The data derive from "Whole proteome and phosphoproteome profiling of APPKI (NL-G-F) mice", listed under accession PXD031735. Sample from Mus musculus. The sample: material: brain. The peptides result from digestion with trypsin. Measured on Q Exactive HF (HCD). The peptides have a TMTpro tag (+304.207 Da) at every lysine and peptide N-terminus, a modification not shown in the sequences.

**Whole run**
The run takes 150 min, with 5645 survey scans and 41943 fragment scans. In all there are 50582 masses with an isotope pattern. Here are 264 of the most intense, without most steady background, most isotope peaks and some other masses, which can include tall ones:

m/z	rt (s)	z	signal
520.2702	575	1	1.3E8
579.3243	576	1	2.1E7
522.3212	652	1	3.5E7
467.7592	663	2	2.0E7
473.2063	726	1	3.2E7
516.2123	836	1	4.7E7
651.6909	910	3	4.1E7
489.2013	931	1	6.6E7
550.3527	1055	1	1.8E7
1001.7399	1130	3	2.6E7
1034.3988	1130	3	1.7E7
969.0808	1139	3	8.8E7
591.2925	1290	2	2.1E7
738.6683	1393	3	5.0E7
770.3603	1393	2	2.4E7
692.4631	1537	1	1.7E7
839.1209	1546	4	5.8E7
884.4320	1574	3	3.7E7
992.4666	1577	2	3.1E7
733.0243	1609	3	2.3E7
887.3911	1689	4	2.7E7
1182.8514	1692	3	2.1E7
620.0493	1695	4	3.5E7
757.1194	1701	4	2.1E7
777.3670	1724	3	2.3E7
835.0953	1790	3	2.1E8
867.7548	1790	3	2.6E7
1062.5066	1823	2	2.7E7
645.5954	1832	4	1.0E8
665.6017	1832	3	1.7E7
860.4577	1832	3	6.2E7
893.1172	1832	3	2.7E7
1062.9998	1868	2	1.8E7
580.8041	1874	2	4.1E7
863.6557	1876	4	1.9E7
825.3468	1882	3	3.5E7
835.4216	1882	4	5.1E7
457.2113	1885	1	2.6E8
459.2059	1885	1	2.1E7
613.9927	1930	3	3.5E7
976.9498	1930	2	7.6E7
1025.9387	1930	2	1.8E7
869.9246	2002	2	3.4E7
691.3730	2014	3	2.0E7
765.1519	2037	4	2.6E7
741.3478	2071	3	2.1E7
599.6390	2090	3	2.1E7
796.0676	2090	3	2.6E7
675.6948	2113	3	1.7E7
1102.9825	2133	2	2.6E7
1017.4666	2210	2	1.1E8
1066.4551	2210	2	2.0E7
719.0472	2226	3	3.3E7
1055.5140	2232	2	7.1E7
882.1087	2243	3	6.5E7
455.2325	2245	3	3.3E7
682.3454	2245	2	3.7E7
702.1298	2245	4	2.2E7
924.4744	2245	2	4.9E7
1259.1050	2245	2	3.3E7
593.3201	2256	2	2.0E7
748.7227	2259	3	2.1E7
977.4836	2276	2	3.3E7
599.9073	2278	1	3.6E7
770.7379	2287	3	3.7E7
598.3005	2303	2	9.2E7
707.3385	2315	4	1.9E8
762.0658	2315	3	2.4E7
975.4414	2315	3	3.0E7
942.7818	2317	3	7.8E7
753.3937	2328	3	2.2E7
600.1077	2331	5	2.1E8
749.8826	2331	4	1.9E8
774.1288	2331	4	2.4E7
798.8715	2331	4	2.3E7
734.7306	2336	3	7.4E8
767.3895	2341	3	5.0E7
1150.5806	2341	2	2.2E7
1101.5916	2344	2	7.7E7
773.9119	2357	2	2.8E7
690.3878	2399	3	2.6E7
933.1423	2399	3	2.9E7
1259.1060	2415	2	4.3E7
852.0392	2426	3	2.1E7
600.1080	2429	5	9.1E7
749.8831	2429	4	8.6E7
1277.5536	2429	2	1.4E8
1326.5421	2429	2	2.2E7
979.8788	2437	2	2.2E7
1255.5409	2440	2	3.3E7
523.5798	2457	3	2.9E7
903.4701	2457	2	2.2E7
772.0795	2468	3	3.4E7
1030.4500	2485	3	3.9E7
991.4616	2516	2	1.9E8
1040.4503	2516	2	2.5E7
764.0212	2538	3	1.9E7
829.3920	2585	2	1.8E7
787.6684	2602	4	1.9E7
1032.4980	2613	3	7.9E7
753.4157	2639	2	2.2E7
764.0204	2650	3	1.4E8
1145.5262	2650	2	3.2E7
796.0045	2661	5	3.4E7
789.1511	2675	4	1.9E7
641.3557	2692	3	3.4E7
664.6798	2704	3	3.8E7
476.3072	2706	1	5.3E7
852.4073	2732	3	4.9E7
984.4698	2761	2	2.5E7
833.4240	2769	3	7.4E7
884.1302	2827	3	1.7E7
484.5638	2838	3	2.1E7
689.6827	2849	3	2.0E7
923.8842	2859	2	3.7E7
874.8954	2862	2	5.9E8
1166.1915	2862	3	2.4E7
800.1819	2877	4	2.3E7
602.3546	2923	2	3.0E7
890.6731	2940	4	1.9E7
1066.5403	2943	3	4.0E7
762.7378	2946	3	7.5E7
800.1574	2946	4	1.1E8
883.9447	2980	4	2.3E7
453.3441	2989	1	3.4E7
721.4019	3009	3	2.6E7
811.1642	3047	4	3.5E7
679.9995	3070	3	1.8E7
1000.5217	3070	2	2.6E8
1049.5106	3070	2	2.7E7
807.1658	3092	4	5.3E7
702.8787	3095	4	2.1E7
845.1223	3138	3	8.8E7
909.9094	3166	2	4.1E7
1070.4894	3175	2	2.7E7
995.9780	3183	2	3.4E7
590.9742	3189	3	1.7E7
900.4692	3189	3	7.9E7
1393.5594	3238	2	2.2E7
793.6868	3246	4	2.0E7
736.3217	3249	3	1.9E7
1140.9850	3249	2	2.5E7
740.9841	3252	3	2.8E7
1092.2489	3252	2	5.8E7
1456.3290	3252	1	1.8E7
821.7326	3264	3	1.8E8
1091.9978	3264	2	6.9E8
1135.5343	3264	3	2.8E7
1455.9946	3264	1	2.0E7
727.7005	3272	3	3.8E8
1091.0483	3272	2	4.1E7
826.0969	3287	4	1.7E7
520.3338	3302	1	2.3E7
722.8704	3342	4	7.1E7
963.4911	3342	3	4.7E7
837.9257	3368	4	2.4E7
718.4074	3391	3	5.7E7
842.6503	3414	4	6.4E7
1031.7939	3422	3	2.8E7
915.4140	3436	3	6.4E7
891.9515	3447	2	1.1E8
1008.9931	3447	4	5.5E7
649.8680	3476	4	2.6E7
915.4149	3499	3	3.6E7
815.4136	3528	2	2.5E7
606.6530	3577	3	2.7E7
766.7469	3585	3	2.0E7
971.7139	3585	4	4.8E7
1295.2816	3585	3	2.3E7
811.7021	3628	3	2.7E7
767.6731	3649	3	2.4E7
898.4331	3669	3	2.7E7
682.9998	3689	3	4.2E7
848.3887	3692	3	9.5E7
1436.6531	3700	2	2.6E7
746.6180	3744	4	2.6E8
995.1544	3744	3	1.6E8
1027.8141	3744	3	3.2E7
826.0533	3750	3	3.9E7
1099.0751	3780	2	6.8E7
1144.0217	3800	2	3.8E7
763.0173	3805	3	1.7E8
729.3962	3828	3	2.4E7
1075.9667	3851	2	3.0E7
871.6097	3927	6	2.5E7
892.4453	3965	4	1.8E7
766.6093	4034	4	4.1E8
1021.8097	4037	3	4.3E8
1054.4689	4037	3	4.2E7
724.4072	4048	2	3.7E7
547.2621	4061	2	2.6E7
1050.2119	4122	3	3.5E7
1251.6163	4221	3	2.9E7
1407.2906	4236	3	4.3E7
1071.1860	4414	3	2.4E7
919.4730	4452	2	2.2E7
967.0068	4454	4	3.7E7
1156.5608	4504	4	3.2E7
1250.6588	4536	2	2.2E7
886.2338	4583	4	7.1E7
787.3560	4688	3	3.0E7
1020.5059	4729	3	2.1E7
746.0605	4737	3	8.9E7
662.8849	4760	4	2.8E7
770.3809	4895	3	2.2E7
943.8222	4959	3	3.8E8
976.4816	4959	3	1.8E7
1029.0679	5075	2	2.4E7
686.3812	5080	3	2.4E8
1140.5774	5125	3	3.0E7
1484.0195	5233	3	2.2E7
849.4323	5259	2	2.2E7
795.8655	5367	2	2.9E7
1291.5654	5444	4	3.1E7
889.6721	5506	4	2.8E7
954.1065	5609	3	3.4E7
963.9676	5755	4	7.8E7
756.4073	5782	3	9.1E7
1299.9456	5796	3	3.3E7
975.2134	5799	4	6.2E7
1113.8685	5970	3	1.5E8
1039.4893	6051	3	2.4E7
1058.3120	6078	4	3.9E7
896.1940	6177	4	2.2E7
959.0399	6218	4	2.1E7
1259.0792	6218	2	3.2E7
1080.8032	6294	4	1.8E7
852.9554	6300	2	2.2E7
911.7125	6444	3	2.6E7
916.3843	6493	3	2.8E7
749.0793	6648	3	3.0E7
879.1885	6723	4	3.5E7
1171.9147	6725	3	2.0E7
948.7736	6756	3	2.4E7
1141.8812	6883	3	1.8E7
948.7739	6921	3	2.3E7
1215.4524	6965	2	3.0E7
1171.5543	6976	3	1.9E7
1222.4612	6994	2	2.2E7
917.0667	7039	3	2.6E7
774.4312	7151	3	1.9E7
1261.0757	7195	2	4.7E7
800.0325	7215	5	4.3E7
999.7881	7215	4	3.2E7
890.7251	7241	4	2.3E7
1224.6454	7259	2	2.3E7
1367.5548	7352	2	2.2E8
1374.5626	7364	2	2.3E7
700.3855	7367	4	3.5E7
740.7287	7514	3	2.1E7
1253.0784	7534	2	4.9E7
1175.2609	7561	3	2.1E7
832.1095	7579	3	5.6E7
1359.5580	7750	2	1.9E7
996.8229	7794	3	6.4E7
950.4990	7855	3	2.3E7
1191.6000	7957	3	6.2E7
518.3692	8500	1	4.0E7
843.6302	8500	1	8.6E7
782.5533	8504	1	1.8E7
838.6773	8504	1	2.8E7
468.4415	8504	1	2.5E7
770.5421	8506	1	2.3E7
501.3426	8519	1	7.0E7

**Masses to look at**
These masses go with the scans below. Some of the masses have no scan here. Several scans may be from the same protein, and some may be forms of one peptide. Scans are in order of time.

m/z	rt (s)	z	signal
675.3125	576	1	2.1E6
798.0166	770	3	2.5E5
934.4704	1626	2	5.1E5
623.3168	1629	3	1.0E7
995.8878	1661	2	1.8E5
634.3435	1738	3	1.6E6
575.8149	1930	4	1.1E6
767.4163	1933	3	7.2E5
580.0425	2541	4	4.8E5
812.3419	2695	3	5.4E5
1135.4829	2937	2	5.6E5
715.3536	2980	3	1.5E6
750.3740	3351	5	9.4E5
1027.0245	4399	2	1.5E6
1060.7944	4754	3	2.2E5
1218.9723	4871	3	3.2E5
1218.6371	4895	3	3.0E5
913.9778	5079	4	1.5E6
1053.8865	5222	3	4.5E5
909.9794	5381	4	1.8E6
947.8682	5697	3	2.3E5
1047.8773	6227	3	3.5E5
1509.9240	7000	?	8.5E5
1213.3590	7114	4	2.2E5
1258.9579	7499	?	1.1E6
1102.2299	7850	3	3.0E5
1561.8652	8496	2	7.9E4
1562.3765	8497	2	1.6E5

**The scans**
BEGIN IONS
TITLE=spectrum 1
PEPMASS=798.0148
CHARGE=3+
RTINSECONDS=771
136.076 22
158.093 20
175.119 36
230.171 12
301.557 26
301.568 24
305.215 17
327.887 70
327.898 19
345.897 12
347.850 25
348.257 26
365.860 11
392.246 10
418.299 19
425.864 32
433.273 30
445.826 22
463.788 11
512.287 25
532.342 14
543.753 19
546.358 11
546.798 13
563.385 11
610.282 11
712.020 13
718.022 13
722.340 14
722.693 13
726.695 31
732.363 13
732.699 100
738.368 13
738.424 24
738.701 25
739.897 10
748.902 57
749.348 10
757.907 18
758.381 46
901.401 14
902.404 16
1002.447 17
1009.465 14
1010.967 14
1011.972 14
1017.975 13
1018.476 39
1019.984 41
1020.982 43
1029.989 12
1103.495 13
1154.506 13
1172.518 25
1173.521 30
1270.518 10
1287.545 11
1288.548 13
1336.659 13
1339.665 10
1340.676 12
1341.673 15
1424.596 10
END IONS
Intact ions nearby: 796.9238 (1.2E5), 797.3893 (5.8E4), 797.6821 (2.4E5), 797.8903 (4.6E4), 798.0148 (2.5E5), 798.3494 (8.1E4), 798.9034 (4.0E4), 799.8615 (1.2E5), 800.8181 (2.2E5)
What each peak is:
175.12 → y1 +R
901.40 → y9
1002.45 → y10 +T
1103.50 → y11 +T
433.27 → b1 +Q
546.36 → b2 +I
1288.55 → b7
158.09 → y1-NH3
1172.52 → y12-H3PO4
1287.55 → y13-H3PO4
1424.60 → y14-H3PO4
512.29 → b6-H3PO4++
136.08 → imm. Y
305.22 → intact tag
902.40 → y9 M+1
1173.52 → y12-H3PO4 M+1
Proposed peptides:
  QIS[+79.9663]RHN[+0.9840]S[+79.9663]TTSSTSSGGYR with an M+1 precursor | likely

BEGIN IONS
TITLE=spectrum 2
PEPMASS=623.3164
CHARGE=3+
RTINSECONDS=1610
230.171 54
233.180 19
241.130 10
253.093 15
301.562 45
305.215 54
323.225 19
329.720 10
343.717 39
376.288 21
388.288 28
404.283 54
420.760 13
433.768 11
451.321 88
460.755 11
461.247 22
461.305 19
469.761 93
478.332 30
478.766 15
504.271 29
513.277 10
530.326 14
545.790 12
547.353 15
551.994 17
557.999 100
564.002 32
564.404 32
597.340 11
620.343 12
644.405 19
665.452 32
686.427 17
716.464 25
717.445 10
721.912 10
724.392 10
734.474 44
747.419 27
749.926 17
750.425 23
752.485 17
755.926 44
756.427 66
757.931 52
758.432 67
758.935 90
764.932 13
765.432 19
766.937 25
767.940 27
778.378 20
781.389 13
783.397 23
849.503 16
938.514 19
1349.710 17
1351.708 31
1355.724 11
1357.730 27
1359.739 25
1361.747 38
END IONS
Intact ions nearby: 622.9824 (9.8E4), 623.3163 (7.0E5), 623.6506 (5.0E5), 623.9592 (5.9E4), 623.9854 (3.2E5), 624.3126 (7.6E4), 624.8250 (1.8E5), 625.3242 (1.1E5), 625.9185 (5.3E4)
What each peak is:
451.32 → y1 +K
564.40 → y2 +L
665.45 → y3 +T
404.28 → b1 +V
461.31 → b2 +G
734.47 → y4-H3PO4
849.50 → y5-H3PO4
530.33 → b3-H3PO4
686.43 → b4-H3PO4
343.72 → b4-H3PO4++
938.51 → b6-H3PO4
469.76 → b6-H3PO4++
376.29 → a1
305.22 → intact tag
Proposed peptides:
  VGS[+79.9663]RHDS[+79.9663]TLK | likely
  VGS[+79.9663]RHDST[+79.9663]LK | unlikely
The peaks do not settle the modification site.

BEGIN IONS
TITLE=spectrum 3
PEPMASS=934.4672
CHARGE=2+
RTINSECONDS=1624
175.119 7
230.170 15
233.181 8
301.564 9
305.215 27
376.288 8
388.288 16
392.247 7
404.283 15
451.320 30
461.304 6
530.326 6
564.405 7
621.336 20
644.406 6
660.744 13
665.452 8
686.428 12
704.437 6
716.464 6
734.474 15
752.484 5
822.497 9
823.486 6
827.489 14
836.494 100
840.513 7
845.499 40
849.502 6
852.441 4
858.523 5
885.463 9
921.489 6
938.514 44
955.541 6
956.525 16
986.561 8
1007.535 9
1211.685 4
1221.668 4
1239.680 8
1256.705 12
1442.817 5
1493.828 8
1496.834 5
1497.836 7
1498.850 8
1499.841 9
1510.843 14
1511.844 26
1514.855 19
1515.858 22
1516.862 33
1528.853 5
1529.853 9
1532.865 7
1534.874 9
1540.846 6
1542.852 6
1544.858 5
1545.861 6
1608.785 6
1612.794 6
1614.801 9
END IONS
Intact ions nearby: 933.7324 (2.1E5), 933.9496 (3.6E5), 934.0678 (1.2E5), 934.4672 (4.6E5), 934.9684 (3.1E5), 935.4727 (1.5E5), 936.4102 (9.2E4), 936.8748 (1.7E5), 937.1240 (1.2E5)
What each peak is:
451.32 → y1 +K
564.41 → y2 +L
665.45 → y3 +T
404.28 → b1 +V
461.30 → b2 +G
734.47 → y4-H3PO4
849.50 → y5-H3PO4
986.56 → y6-H3PO4
530.33 → b3-H3PO4
686.43 → b4-H3PO4
823.49 → b5-H3PO4
938.51 → b6-H3PO4
376.29 → a1
305.22 → intact tag
Proposed peptides:
  VGS[+79.9663]RHDS[+79.9663]TLK | probable

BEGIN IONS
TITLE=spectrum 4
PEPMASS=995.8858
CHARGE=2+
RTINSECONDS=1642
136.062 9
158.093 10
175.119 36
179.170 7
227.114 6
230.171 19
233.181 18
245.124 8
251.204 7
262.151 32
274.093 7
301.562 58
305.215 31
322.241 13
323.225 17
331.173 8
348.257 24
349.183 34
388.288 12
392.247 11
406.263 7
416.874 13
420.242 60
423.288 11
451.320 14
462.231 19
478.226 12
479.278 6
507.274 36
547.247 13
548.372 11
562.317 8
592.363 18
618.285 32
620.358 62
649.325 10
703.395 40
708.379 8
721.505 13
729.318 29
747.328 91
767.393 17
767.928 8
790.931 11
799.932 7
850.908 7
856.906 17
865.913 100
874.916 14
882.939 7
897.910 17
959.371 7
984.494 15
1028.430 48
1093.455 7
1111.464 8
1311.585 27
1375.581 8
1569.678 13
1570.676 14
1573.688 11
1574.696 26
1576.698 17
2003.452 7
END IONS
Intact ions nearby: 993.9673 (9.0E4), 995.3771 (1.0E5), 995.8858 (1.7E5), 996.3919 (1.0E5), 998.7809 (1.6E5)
What each peak is:
175.12 → y1 +R
262.15 → y2 +S
349.18 → y3 +S
478.23 → y4 +E
420.24 → b1 +D
507.27 → b2 +S
620.36 → b3 +L
767.39 → b4 +M[+15.9949]
158.09 → y1-NH3
245.12 → y2-NH3
331.17 → y3-H2O
547.25 → y5-H3PO4
618.29 → y6-H3PO4
747.33 → y7-H3PO4
703.40 → b4-CH4SO
392.25 → a1
479.28 → a2
592.36 → a3
305.22 → intact tag
Proposed peptides:
  DSLM[+15.9949]PS[+79.9663]DEAS[+79.9663]ESSR | confident

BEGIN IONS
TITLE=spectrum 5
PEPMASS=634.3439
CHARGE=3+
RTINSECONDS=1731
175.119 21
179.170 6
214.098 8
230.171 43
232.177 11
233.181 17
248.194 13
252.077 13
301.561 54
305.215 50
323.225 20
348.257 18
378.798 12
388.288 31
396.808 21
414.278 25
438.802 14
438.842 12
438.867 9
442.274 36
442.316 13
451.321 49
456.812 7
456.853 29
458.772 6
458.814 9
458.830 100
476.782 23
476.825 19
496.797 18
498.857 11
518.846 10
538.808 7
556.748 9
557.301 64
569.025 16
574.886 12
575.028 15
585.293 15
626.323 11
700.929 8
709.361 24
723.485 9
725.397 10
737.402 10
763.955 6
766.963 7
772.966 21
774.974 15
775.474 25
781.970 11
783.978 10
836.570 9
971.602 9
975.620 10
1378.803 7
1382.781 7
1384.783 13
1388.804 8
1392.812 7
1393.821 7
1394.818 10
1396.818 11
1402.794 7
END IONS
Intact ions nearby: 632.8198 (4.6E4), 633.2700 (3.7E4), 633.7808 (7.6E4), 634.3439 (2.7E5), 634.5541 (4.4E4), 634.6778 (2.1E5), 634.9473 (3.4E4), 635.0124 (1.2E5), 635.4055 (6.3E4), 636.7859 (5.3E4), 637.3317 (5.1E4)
What each peak is:
451.32 → y1 +K
442.32 → y2++ +K
498.86 → y3++ +L
442.27 → b1 +H
557.30 → b2 +D
626.32 → b3-H3PO4
414.28 → a1
305.22 → intact tag
Proposed peptides:
  HDS[+79.9663]T[+79.9663]LKK | confident

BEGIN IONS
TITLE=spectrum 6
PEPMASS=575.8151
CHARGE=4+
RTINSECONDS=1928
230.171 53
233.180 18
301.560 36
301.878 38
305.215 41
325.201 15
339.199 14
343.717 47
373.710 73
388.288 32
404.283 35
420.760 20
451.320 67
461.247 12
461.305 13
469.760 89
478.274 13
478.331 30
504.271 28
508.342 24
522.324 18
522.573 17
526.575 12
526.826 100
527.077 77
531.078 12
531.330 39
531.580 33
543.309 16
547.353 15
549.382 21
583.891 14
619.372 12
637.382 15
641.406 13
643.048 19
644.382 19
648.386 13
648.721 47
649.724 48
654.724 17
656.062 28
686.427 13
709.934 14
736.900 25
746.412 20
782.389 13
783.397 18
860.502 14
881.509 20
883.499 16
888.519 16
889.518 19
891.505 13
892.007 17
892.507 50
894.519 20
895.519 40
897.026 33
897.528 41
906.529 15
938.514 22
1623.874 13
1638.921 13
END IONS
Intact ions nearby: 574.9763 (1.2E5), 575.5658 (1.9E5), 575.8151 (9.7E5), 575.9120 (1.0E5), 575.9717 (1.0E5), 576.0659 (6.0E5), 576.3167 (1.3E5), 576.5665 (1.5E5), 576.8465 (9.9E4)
Compared with scan 3, this peptide measures about 432.31 Da heavier. Shared peaks include scan 3's b1, b2 and y1.
What each peak is:
451.32 → y1 +K
549.38 → y4++ +TLK
404.28 → b1 +V
461.31 → b2 +G
583.89 → y5-H3PO4++
641.41 → y6-H3PO4++
709.93 → y7-H3PO4++
686.43 → b4-H3PO4
343.72 → b4-H3PO4++
938.51 → b6-H3PO4
469.76 → b6-H3PO4++
305.22 → intact tag
Proposed peptides:
  VGS[+79.9663]RHDS[+79.9663]TLKK | probable
  VGS[+79.9663]RHDST[+79.9663]LKK | unlikely
The peaks do not settle the modification site.

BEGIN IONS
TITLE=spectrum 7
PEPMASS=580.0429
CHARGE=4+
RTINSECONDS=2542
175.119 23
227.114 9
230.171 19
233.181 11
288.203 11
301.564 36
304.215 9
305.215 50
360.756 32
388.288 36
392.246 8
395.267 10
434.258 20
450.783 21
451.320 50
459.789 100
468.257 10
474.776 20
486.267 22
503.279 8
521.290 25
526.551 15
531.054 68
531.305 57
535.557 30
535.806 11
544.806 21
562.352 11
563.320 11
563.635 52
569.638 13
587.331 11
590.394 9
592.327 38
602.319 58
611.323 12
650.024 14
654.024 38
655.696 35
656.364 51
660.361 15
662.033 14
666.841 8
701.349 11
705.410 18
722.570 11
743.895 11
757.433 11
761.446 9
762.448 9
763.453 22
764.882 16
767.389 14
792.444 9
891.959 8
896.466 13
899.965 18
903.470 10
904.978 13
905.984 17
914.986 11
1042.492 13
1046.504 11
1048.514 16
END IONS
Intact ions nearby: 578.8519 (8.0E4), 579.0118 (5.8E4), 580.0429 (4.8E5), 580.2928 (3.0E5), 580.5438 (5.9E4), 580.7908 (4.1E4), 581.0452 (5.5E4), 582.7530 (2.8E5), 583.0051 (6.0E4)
What each peak is:
451.32 → y1 +K
304.22 → y2++ +R
360.76 → y3++ +L
434.26 → b1 +E
521.29 → b2 +S
592.33 → b3 +A
705.41 → b4 +L
792.44 → b5 +S
474.78 → b6++ +R
590.39 → y2-NH3
395.27 → y4-H3PO4++
459.79 → y5-H3PO4++
503.28 → b2-H2O
544.81 → b8-H3PO4++
602.32 → b9-H3PO4++
666.84 → b10-H3PO4++
305.22 → intact tag
Proposed peptides:
  ESALSRAS[+79.9663]DES[+79.9663]LRK | confident

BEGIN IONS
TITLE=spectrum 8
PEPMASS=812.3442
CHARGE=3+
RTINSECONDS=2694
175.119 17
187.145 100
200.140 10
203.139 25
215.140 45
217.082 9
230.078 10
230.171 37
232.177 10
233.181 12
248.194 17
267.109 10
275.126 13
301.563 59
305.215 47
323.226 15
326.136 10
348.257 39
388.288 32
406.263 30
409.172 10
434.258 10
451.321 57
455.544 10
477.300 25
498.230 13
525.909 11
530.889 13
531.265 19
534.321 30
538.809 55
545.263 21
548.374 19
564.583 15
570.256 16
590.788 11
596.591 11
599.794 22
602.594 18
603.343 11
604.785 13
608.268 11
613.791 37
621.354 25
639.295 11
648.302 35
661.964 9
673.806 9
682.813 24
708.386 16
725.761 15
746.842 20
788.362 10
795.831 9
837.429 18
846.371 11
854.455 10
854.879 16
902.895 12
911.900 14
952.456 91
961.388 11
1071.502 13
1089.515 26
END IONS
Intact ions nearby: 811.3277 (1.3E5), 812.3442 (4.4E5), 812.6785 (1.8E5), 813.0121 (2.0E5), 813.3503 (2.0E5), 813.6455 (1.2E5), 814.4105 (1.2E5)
What each peak is:
203.14 → y2 +LA
406.26 → b1 +T
477.30 → b2 +A
534.32 → b3 +G
621.35 → b4 +S
708.39 → b5 +S
837.43 → b6 +E
952.46 → b7 +D
1089.52 → b8 +H
545.26 → b8++
613.79 → b9++ +H
603.34 → b4-H2O
1071.50 → b8-H2O
604.79 → b9-H2O++
648.30 → b10-H3PO4++
795.83 → b12-H3PO4++
305.22 → intact tag
Proposed peptides:
  TAGSSEDHHS[+79.9663]S[+79.9663]QTDNITLA | possible
  TAGSSEDHHS[+79.9663]SQTDNIT[+79.9663]LA | unlikely
  TAGSSEDHHS[+79.9663]SQT[+79.9663]DNITLA | unlikely
The peaks do not settle the modification site.

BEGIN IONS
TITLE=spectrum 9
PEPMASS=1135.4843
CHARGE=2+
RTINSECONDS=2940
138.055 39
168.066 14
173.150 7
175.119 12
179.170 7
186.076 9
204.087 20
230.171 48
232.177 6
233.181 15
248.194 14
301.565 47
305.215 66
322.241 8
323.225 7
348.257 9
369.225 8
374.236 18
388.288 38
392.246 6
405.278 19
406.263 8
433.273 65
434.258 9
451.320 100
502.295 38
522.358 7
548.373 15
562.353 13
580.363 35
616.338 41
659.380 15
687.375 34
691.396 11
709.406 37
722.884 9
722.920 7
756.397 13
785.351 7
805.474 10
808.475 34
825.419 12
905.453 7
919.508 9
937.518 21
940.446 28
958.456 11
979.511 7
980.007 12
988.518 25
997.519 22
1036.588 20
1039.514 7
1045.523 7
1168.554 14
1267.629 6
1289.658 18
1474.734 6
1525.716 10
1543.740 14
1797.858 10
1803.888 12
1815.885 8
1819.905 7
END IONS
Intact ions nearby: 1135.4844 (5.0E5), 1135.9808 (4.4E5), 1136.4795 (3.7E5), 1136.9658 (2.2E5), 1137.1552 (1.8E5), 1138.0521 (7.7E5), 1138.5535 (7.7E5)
What each peak is:
451.32 → y1 +K
580.36 → y2 +E
709.41 → y3 +E
808.48 → y4 +V
937.52 → y5 +E
1036.59 → y6 +V
433.27 → b1 +Q
785.35 → b4 +S[+79.9663]NA
562.35 → y2-H2O
691.40 → y3-H2O
919.51 → y5-H2O
502.30 → b2-H3PO4
616.34 → b3-H3PO4
687.38 → b4-H3PO4
405.28 → a1
305.22 → intact tag
Proposed peptides:
  QS[+79.9663]NAS[+79.9663]S[+79.9663]DVEVEEK | confident

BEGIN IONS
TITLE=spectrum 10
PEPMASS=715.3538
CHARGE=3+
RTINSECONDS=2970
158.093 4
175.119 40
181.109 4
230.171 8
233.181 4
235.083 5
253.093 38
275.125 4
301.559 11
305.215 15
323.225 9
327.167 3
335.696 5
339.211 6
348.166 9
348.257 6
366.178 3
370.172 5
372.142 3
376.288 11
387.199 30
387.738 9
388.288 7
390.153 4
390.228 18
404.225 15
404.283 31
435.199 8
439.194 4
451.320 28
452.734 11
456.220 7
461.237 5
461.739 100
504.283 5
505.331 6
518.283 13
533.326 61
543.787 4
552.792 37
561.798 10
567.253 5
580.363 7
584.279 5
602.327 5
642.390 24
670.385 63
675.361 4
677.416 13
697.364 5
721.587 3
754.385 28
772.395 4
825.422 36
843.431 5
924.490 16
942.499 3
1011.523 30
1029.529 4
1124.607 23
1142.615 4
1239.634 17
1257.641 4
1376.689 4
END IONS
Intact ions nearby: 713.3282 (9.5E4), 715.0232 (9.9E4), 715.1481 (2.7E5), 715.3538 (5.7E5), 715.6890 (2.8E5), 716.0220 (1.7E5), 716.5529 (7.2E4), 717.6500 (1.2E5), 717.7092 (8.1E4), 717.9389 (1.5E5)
What each peak is:
175.12 → y1 +R
387.20 → y3 +PD
404.28 → b1 +V
533.33 → b2 +E
670.39 → b3 +H
335.70 → b3++
404.23 → b4++ +H
461.74 → b5++ +D
518.28 → b6++ +L
561.80 → b7++ +S
675.36 → b10++ +VAG
158.09 → y1-NH3
370.17 → y3-NH3
456.22 → y4-H3PO4
584.28 → y5-H3PO4
697.36 → y6-H3PO4
754.39 → y7-H3PO4
825.42 → y8-H3PO4
924.49 → y9-H3PO4
1011.52 → y10-H3PO4
1124.61 → y11-H3PO4
1239.63 → y12-H3PO4
1376.69 → y13-H3PO4
452.73 → b5-H2O++
552.79 → b7-H2O++
602.33 → b8-H2O++
376.29 → a1
505.33 → a2
642.39 → a3
253.09 → HD internal
275.13 → HH internal
366.18 → HDL internal
390.15 → HHD internal
305.22 → intact tag
Proposed peptides:
  VEHHDLSVAGLQS[+79.9663]PDR | confident

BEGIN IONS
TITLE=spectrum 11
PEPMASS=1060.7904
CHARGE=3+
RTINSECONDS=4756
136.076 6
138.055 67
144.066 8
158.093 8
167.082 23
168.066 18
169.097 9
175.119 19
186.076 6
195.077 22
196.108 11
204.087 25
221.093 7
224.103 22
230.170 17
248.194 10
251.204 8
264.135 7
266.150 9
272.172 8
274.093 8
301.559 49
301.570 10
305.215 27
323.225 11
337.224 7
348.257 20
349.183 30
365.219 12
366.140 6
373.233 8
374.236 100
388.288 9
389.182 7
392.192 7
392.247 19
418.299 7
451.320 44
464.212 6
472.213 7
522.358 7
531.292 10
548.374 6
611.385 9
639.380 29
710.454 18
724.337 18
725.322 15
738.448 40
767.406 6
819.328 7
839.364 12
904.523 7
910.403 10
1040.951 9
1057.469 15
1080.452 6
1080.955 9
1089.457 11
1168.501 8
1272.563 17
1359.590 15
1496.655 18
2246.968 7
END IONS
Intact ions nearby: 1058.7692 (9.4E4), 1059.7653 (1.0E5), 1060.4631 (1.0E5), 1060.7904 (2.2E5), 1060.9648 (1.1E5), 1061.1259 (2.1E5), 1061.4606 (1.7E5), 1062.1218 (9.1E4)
What each peak is:
175.12 → y1 +R
349.18 → y3 +SS
464.21 → y4 +D
725.32 → y6 +FN
839.36 → y7 +N
910.40 → y8 +A
1057.47 → y9 +F
1272.56 → y11 +SQ
1359.59 → y12 +S
1496.66 → y13 +H
1040.95 → y19++
472.21 → b1 +S[+79.9663]
158.09 → y1-NH3
1168.50 → y10-NH3
2246.97 → y21-H3PO4
639.38 → b4-H3PO4
738.45 → b5-H3PO4
266.15 → PPA internal
365.22 → PPAV internal
305.22 → intact tag
Proposed peptides:
  S[+79.9663]PPAVPS[+79.9663]PPSSTDHSSQFANFNDSSR | probable

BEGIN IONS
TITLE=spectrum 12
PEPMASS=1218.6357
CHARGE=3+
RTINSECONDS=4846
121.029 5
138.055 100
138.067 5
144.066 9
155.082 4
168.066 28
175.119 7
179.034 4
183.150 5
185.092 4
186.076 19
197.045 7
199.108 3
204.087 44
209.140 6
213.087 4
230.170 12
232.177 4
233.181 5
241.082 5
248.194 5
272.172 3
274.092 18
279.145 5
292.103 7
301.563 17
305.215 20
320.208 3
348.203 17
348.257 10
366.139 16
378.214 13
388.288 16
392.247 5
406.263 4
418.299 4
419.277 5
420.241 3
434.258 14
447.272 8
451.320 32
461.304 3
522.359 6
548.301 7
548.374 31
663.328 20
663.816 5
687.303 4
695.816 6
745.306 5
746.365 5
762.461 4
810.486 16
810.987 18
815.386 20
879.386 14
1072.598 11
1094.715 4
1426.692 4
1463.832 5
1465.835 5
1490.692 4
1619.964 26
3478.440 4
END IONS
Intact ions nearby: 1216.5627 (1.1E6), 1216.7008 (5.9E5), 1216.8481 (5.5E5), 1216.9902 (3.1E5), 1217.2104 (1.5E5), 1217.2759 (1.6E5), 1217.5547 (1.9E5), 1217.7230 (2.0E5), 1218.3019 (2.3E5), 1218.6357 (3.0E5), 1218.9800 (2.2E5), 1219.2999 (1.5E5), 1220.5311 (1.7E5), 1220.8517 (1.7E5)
What each peak is:
451.32 → y1 +K
548.37 → y2 +P
1094.72 → y4 +NK
1619.96 → y9
810.49 → y9++
434.26 → b1 +E
548.30 → b2 +N
663.33 → b3 +D
746.37 → b4-CH4SO
879.39 → b5-H3PO4
406.26 → a1
348.20 → PIH internal
447.27 → VPIH internal
305.22 → intact tag
810.99 → y9++ M+1
Proposed peptides:
  ENDM[+15.9949]S[+79.9663]PSNNVVPIHVPPTTENKPK with an M+1 precursor | likely
  ENDM[+15.9949]SPS[+79.9663]NNVVPIHVPPTTENKPK with an M+1 precursor | unlikely
The peaks do not settle the modification site.

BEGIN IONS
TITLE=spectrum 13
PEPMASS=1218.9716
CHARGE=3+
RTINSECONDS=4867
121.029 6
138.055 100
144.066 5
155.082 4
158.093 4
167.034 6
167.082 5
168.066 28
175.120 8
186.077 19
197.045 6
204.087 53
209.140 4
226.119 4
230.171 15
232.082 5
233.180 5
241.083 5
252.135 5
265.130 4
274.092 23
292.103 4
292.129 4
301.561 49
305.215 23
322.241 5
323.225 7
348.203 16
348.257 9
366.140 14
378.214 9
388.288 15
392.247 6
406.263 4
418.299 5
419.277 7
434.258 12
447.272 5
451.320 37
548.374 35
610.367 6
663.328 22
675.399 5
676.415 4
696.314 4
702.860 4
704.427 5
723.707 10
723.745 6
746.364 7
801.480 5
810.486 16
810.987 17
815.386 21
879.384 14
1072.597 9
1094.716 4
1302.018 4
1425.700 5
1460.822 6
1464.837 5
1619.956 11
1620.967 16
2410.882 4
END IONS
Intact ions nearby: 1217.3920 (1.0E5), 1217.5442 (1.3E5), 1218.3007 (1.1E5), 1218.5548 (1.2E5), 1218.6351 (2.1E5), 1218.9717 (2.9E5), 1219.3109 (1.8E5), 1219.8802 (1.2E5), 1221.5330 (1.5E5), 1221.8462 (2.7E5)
What each peak is:
451.32 → y1 +K
548.37 → y2 +P
1094.72 → y4 +NK
1619.96 → y9
810.49 → y9++
434.26 → b1 +E
663.33 → b3 +ND
704.43 → y7-H2O++
801.48 → y9-H2O++
746.36 → b4-CH4SO
879.38 → b5-H3PO4
406.26 → a1
348.20 → PIH internal
447.27 → VPIH internal
305.22 → intact tag
810.99 → y9++ M+1
1620.97 → y9 M+1
Proposed peptides:
  ENDM[+15.9949]S[+79.9663]PSNNVVPIHVPPTTENKPK with an M+2 precursor | likely
  ENDM[+15.9949]SPS[+79.9663]NNVVPIHVPPTTENKPK with an M+2 precursor | unlikely
The peaks do not settle the modification site.

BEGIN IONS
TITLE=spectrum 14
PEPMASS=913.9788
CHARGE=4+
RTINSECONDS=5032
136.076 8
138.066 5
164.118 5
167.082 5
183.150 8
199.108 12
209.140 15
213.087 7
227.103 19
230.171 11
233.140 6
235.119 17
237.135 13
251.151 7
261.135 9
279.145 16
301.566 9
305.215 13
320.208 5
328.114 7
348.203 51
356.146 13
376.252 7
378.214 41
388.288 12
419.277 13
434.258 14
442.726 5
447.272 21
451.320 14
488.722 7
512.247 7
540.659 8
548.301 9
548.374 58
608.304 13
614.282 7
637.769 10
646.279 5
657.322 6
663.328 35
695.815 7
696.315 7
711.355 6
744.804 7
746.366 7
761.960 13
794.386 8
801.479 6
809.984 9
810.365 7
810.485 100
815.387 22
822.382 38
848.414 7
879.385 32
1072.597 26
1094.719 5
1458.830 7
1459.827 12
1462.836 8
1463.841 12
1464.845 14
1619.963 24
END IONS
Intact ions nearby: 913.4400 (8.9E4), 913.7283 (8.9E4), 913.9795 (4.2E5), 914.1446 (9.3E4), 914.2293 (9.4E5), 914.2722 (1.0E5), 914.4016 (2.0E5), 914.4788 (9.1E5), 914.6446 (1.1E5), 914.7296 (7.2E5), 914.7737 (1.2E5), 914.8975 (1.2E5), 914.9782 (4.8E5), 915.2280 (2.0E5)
What each peak is:
451.32 → y1 +K
548.37 → y2 +P
1094.72 → y4 +NK
761.96 → y8++
1619.96 → y9 +P
810.49 → y9++
540.66 → y9+++
434.26 → b1 +E
548.30 → b2 +N
663.33 → b3 +D
810.37 → b4 +M[+15.9949]
801.48 → y9-H2O++
746.37 → b4-CH4SO
879.39 → b5-H3PO4
348.20 → PIH internal
447.27 → VPIH internal
512.25 → PSNNV internal
305.22 → intact tag
Proposed peptides:
  ENDM[+15.9949]S[+79.9663]PSNNVVPIHVPPTTENKPK | probable

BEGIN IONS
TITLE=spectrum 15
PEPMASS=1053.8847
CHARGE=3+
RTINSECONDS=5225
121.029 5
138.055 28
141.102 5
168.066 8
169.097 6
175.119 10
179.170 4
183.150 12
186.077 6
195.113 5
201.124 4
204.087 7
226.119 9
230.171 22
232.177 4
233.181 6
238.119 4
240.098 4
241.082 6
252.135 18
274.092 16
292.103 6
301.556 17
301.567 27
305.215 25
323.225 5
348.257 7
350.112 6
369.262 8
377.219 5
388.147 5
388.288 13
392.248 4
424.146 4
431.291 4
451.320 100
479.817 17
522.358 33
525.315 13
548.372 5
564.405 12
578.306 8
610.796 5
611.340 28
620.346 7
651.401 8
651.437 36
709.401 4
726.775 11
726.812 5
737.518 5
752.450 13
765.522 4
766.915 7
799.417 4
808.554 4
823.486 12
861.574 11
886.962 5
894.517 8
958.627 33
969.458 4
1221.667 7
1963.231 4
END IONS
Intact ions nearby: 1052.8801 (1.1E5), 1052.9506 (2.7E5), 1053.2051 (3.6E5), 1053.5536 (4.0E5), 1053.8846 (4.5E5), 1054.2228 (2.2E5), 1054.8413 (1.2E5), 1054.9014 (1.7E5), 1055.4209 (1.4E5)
What each peak is:
451.32 → y1 +K
564.41 → y2 +I
651.44 → y3 +S
861.57 → y5 +PI
431.29 → y5++
958.63 → y6 +P
479.82 → y6++
737.52 → b1 +K
369.26 → b1++
808.55 → b2 +A
525.32 → b5-H3PO4++
1221.67 → b7-H3PO4
611.34 → b7-H3PO4++
305.22 → intact tag
Proposed peptides:
  KAGS[+79.9663]DGDIM[+15.9949]DSSTETPPISIK with an M+2 precursor | likely
  KAGSDGDIM[+15.9949]DSSTET[+79.9663]PPISIK with an M+2 precursor | unlikely
The peaks do not settle the modification site.

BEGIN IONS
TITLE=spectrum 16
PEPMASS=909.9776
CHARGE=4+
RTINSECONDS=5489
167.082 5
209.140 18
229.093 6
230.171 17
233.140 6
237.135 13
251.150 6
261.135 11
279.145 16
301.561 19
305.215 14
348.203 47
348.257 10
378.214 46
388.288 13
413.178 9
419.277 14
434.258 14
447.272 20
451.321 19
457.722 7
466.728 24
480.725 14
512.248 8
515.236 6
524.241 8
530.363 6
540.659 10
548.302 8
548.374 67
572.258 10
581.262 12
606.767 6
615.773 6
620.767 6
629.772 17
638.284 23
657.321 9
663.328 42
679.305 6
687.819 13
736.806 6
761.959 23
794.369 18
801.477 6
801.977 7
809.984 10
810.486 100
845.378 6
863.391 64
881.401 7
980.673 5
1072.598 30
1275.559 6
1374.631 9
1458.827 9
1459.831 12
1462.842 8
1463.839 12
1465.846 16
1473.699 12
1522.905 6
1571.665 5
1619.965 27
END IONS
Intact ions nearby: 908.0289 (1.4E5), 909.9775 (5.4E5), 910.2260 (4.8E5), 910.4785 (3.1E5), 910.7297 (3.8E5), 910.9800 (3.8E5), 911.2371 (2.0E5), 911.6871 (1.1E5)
Relative to scan 14, this peptide measures about 16.00 Da lighter. Recurring here: that scan's b2, b3, y1, y2, y8++, y9, y9++ and y9+++. Shifted by that mass: scan 14's b4 to 794.37.
What each peak is:
451.32 → y1 +K
548.37 → y2 +P
980.67 → y3 +K
1522.91 → y8
761.96 → y8++
1619.97 → y9 +P
810.49 → y9++
540.66 → y9+++
434.26 → b1 +E
548.30 → b2 +N
663.33 → b3 +D
794.37 → b4 +M
1571.67 → b11
530.36 → y2-H2O
801.48 → y9-H2O++
801.98 → y9-NH3++
863.39 → b5-H3PO4
1275.56 → b9-H3PO4
1374.63 → b10-H3PO4
1473.70 → b11-H3PO4
209.14 → HV-CO internal
229.09 → NN internal
237.14 → HV internal
251.15 → IH internal
348.20 → PIH internal
413.18 → PSNN internal
447.27 → VPIH internal
512.25 → PSNNV internal
305.22 → intact tag
Proposed peptides:
  ENDMS[+79.9663]PSNNVVPIHVPPTTENKPK | possible
  ENDMSPS[+79.9663]NNVVPIHVPPTTENKPK | unlikely
The peaks do not settle the modification site.

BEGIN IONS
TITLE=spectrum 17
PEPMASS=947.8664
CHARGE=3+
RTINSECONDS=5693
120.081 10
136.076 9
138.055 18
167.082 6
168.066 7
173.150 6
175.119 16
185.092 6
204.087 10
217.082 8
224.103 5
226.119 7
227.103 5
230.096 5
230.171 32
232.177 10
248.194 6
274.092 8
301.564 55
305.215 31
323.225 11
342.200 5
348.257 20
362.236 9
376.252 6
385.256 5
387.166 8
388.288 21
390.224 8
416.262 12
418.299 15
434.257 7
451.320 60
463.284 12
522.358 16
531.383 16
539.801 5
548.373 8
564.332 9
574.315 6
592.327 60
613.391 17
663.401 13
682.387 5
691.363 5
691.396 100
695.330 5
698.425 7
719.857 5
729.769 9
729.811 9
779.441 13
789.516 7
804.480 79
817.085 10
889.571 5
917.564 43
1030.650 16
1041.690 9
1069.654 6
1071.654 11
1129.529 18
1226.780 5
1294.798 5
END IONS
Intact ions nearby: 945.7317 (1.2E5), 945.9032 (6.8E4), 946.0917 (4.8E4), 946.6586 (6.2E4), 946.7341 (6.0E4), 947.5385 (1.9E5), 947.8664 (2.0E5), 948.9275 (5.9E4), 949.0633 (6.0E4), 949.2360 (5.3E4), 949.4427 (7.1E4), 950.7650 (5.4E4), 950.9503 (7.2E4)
What each peak is:
451.32 → y1 +K
1041.69 → y4 +GTK
613.39 → y6++ +PS
362.24 → b1 +G
463.28 → b2 +T
592.33 → b3 +E
691.40 → b4 +V
804.48 → b5 +I
917.56 → b6 +I
1030.65 → b7 +I
1294.80 → y7-H3PO4
698.43 → y8-H3PO4++
574.32 → b3-H2O
564.33 → a3
663.40 → a4
889.57 → a6
167.08 → PS-H2O internal
185.09 → PS internal
217.08 → TD internal
342.20 → EVI internal
305.22 → intact tag
Proposed peptides:
  GTEVIIITTDTS[+79.9663]PSGTKK with an M+1 precursor | probable
  GTEVIIITTDT[+79.9663]SPSGTKK with an M+1 precursor | unlikely
The peaks do not settle the modification site.

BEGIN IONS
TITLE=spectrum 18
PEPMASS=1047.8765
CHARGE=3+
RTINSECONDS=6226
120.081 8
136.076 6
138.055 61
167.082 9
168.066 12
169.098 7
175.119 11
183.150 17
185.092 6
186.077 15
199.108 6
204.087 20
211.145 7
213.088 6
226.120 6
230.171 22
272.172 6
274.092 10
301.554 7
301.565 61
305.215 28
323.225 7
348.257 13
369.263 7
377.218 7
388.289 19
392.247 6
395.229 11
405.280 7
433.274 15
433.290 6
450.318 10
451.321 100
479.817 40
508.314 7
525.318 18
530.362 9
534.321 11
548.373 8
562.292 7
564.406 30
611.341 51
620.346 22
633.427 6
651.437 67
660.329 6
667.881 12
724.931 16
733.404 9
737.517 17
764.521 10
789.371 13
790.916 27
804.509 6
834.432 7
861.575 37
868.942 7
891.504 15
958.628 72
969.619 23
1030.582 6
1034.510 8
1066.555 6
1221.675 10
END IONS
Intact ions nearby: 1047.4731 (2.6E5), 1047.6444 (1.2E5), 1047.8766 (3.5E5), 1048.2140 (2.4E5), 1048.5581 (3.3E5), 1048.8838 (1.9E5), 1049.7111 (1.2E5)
What each peak is:
451.32 → y1 +K
564.41 → y2 +I
651.44 → y3 +S
764.52 → y4 +I
861.58 → y5 +P
958.63 → y6 +P
479.82 → y6++
737.52 → b1 +K
369.26 → b1++
433.29 → b3++ +AG
660.33 → b7++
633.43 → y3-H2O
525.32 → b5-H3PO4++
1221.68 → b7-H3PO4
611.34 → b7-H3PO4++
667.88 → b8-H3PO4++
733.40 → b9-H3PO4++
790.92 → b10-H3PO4++
834.43 → b11-H3PO4++
183.15 → PI-CO internal
199.11 → TP internal
211.15 → PI internal
395.23 → PPIS internal
508.31 → PPISI internal
305.22 → intact tag
Proposed peptides:
  KAGS[+79.9663]DGDIMDSSTETPPISIK | confident

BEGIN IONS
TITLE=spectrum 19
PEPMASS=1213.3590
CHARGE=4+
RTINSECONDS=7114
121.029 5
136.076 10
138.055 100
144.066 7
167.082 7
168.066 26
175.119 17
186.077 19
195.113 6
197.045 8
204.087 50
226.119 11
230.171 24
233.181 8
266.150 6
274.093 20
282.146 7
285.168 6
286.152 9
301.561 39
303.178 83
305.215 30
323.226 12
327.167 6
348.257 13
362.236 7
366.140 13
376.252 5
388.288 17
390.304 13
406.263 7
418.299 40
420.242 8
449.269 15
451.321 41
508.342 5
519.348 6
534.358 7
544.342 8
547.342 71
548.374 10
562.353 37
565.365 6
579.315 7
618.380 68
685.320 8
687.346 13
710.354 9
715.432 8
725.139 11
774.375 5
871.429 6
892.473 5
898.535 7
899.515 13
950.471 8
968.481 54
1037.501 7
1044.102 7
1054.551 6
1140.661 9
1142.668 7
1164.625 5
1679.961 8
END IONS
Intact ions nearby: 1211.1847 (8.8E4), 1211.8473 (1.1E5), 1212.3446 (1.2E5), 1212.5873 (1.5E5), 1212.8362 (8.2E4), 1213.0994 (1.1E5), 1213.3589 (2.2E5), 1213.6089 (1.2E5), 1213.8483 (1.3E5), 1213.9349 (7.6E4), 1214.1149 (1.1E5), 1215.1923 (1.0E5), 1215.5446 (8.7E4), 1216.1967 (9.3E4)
What each peak is:
175.12 → y1 +R
303.18 → y2 +Q
687.35 → y6
774.38 → y7 +S
871.43 → y8 +P
968.48 → y9 +P
418.30 → b1 +L
547.34 → b2 +E
618.38 → b3 +A
715.43 → b4 +P
899.52 → b6 +PS
1044.10 → b16++
285.17 → y2-H2O
286.15 → y2-NH3
950.47 → y9-H2O
1037.50 → y10-H3PO4
710.35 → y13-H3PO4++
1140.66 → b18-NH3++
390.30 → a1
519.35 → a2
195.11 → PP internal
266.15 → APP internal
282.15 → PPS internal
579.32 → PPSPSL internal
685.32 → PPYPTE internal
136.08 → imm. Y
305.22 → intact tag
Proposed peptides:
  LEAPPSPSLGSGLGSKPLPPYPTEPSS[+79.9663]PERS[+79.9663]PPSPATDQR with an M+1 precursor | unlikely
  LEAPPSPS[+79.9663]LGSGLGSKPLPPYPTEPSSPERS[+79.9663]PPSPATDQR with an M+1 precursor | unlikely
  LEAPPSPSLGSGLGSKPLPPYPTEPS[+79.9663]SPERS[+79.9663]PPSPATDQR with an M+1 precursor | unlikely
  LEAPPSPSLGSGLGSKPLPPYPT[+79.9663]EPSSPERS[+79.9663]PPSPATDQR with an M+1 precursor | unlikely
The peaks do not settle the modification site.

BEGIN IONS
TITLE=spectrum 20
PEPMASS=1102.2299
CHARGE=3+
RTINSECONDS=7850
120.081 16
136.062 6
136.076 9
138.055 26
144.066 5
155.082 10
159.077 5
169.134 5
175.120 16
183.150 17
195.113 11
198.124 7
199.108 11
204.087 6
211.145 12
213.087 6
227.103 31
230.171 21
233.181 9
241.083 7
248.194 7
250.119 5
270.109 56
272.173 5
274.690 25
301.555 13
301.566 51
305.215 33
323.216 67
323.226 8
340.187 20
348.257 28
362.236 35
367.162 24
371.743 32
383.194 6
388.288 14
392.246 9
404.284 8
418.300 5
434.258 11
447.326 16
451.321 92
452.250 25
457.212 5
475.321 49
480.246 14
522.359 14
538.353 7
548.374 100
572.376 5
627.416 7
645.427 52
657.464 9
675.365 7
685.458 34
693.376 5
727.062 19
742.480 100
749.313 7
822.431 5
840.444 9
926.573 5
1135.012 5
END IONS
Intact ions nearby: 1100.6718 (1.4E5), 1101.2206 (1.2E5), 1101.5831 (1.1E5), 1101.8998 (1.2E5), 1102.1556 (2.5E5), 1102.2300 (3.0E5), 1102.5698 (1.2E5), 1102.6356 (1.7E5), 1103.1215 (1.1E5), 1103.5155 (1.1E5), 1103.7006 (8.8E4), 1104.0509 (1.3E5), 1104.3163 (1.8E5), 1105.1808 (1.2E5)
What each peak is:
451.32 → y1 +K
548.37 → y2 +P
274.69 → y2++
645.43 → y3 +P
323.22 → y3++
742.48 → y4 +P
371.74 → y4++
362.24 → b1 +G
475.32 → b2 +I
572.38 → b3 +P
685.46 → b4 +L
627.42 → y3-H2O
447.33 → a2
657.46 → a4
155.08 → PG internal
183.15 → IP-CO internal
195.11 → PP internal
199.11 → PE-CO internal
211.15 → IP internal
213.09 → DP internal
227.10 → PE internal
270.11 → PGD internal
340.19 → PEL internal
367.16 → PGDP internal
383.19 → LPGD internal
480.25 → PGDPL internal
305.22 → intact tag
Proposed peptides:
  GIPLPT[+79.9663]GDTS[+79.9663]PEPELLPGDPLPPPK with an M+2 precursor | possible
  GIPLPTGDT[+79.9663]S[+79.9663]PEPELLPGDPLPPPK with an M+2 precursor | unlikely
  GIPLPT[+79.9663]GDT[+79.9663]SPEPELLPGDPLPPPK with an M+2 precursor | unlikely
The peaks do not settle the modification site.

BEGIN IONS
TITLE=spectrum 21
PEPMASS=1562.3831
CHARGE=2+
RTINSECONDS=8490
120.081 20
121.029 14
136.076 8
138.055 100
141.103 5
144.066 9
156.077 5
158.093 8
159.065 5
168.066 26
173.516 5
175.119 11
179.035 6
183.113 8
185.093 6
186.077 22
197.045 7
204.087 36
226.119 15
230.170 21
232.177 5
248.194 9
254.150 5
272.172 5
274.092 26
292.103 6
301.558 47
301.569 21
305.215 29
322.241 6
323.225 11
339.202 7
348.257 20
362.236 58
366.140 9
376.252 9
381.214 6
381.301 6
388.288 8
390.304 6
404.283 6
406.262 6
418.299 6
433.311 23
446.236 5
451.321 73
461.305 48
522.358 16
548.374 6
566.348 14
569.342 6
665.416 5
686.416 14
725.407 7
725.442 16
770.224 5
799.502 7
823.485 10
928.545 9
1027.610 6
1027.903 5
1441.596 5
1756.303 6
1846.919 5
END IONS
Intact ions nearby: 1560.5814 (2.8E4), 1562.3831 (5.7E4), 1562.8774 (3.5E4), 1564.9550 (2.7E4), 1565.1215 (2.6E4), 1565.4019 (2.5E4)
What each peak is:
451.32 → y1 +K
566.35 → y2 +D
665.42 → y3 +V
823.49 → y5 +SA
362.24 → b1 +G
461.31 → b2 +V
686.42 → b4 +PQ
799.50 → b5 +I
928.55 → b6 +E
1027.61 → b7 +V
433.31 → a2
339.20 → PQI internal
120.08 → imm. F
305.22 → intact tag
Proposed peptides:
  GVPQIEVTFDIDANGILNVSAVDK with an M+1 precursor | likely
  GVPQIEVTFDIDAN[+0.9840]GILNVSAVDK | unlikely
Either deamidation, or the instrument picked a heavier isotope.

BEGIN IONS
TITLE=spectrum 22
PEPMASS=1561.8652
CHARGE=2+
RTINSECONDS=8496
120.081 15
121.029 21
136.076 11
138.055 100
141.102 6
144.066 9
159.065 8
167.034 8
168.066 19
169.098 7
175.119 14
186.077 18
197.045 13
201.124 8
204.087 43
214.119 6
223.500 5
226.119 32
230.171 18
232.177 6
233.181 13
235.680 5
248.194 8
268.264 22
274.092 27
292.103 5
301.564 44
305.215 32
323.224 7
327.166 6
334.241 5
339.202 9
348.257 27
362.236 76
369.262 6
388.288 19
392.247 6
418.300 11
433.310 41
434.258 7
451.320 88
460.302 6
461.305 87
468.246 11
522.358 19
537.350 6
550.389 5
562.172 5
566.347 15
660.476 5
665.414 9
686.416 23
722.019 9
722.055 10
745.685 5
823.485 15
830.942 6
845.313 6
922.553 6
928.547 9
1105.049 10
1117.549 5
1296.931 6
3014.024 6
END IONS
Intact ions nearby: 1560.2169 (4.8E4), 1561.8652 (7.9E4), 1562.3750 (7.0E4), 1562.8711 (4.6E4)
What each peak is:
451.32 → y1 +K
566.35 → y2 +D
665.41 → y3 +V
823.49 → y5 +SA
922.55 → y6 +V
362.24 → b1 +G
461.31 → b2 +V
686.42 → b4 +PQ
928.55 → b6 +IE
334.24 → a1
433.31 → a2
339.20 → PQI internal
468.25 → PQIE internal
120.08 → imm. F
305.22 → intact tag
Proposed peptides:
  GVPQIEVTFDIDANGILNVSAVDK | probable

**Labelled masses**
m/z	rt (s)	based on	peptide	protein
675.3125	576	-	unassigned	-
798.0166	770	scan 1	QIS[+79.9663]RHN[+0.9840]S[+79.9663]TTSSTSSGGYR with an M+1 precursor (uncertain)	Abi1, if the peptide is right
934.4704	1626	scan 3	VGS[+79.9663]RHDS[+79.9663]TLK	Slc16a7
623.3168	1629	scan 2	VGS[+79.9663]RHDS[+79.9663]TLK (site uncertain)	Slc16a7
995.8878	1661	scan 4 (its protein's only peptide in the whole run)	DSLM[+15.9949]PS[+79.9663]DEAS[+79.9663]ESSR	Cacnb3 (rests on one peptide)
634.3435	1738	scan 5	HDS[+79.9663]T[+79.9663]LKK	Slc16a7
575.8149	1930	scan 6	VGS[+79.9663]RHDS[+79.9663]TLKK (site uncertain)	Slc16a7
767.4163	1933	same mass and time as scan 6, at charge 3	VGS[+79.9663]RHDS[+79.9663]TLKK (site uncertain)	Slc16a7
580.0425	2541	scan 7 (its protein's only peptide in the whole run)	ESALSRAS[+79.9663]DES[+79.9663]LRK	Slc20a2 (rests on one peptide)
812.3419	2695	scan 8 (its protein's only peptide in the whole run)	TAGSSEDHHS[+79.9663]S[+79.9663]QTDNITLA (site uncertain)	P2ry13 (rests on one peptide)
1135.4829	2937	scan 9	QS[+79.9663]NAS[+79.9663]S[+79.9663]DVEVEEK	Psip1
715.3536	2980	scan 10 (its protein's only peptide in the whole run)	VEHHDLSVAGLQS[+79.9663]PDR	Arhgef12 (rests on one peptide)
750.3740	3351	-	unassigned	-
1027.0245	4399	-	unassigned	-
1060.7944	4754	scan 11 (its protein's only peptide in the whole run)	S[+79.9663]PPAVPS[+79.9663]PPSSTDHSSQFANFNDSSR	Helz (rests on one peptide)
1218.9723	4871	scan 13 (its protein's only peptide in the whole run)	ENDM[+15.9949]S[+79.9663]PSNNVVPIHVPPTTENKPK with an M+2 precursor (site uncertain)	Rab11a (rests on one peptide)
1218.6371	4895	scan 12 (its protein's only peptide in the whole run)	ENDM[+15.9949]S[+79.9663]PSNNVVPIHVPPTTENKPK with an M+1 precursor (site uncertain)	Rab11a (rests on one peptide)
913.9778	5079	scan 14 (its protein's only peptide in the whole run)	ENDM[+15.9949]S[+79.9663]PSNNVVPIHVPPTTENKPK	Rab11a (rests on one peptide)
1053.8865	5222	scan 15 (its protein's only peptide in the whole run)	KAGS[+79.9663]DGDIM[+15.9949]DSSTETPPISIK with an M+2 precursor (uncertain)	Carmil2, if the peptide is right (rests on one peptide)
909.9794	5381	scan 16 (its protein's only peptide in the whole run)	ENDMS[+79.9663]PSNNVVPIHVPPTTENKPK (site uncertain)	Rab11a (rests on one peptide)
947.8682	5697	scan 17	GTEVIIITTDTS[+79.9663]PSGTKK with an M+1 precursor (site uncertain)	Ankrd34a
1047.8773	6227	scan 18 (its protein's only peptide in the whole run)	KAGS[+79.9663]DGDIMDSSTETPPISIK	Carmil2 (rests on one peptide)
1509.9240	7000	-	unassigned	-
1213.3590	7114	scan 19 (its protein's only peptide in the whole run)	LEAPPSPSLGSGLGSKPLPPYPTEPSS[+79.9663]PERS[+79.9663]PPSPATDQR with an M+1 precursor (only a guess)	Carmil2, if the peptide is right (rests on one peptide)
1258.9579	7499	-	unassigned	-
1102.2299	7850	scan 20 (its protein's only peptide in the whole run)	GIPLPT[+79.9663]GDTS[+79.9663]PEPELLPGDPLPPPK with an M+2 precursor (site uncertain)	Eif3g (rests on one peptide)
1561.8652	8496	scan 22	GVPQIEVTFDIDANGILNVSAVDK	Hspa8
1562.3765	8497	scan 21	GVPQIEVTFDIDANGILNVSAVDK with an M+1 precursor (uncertain)	Hspa8

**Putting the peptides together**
- Scans 2, 3, 5 and 6: 3 peptides of Monocarboxylate transporter 2 (Slc16a7, O70451). These scans cover residues 212-222 of its 484 residues.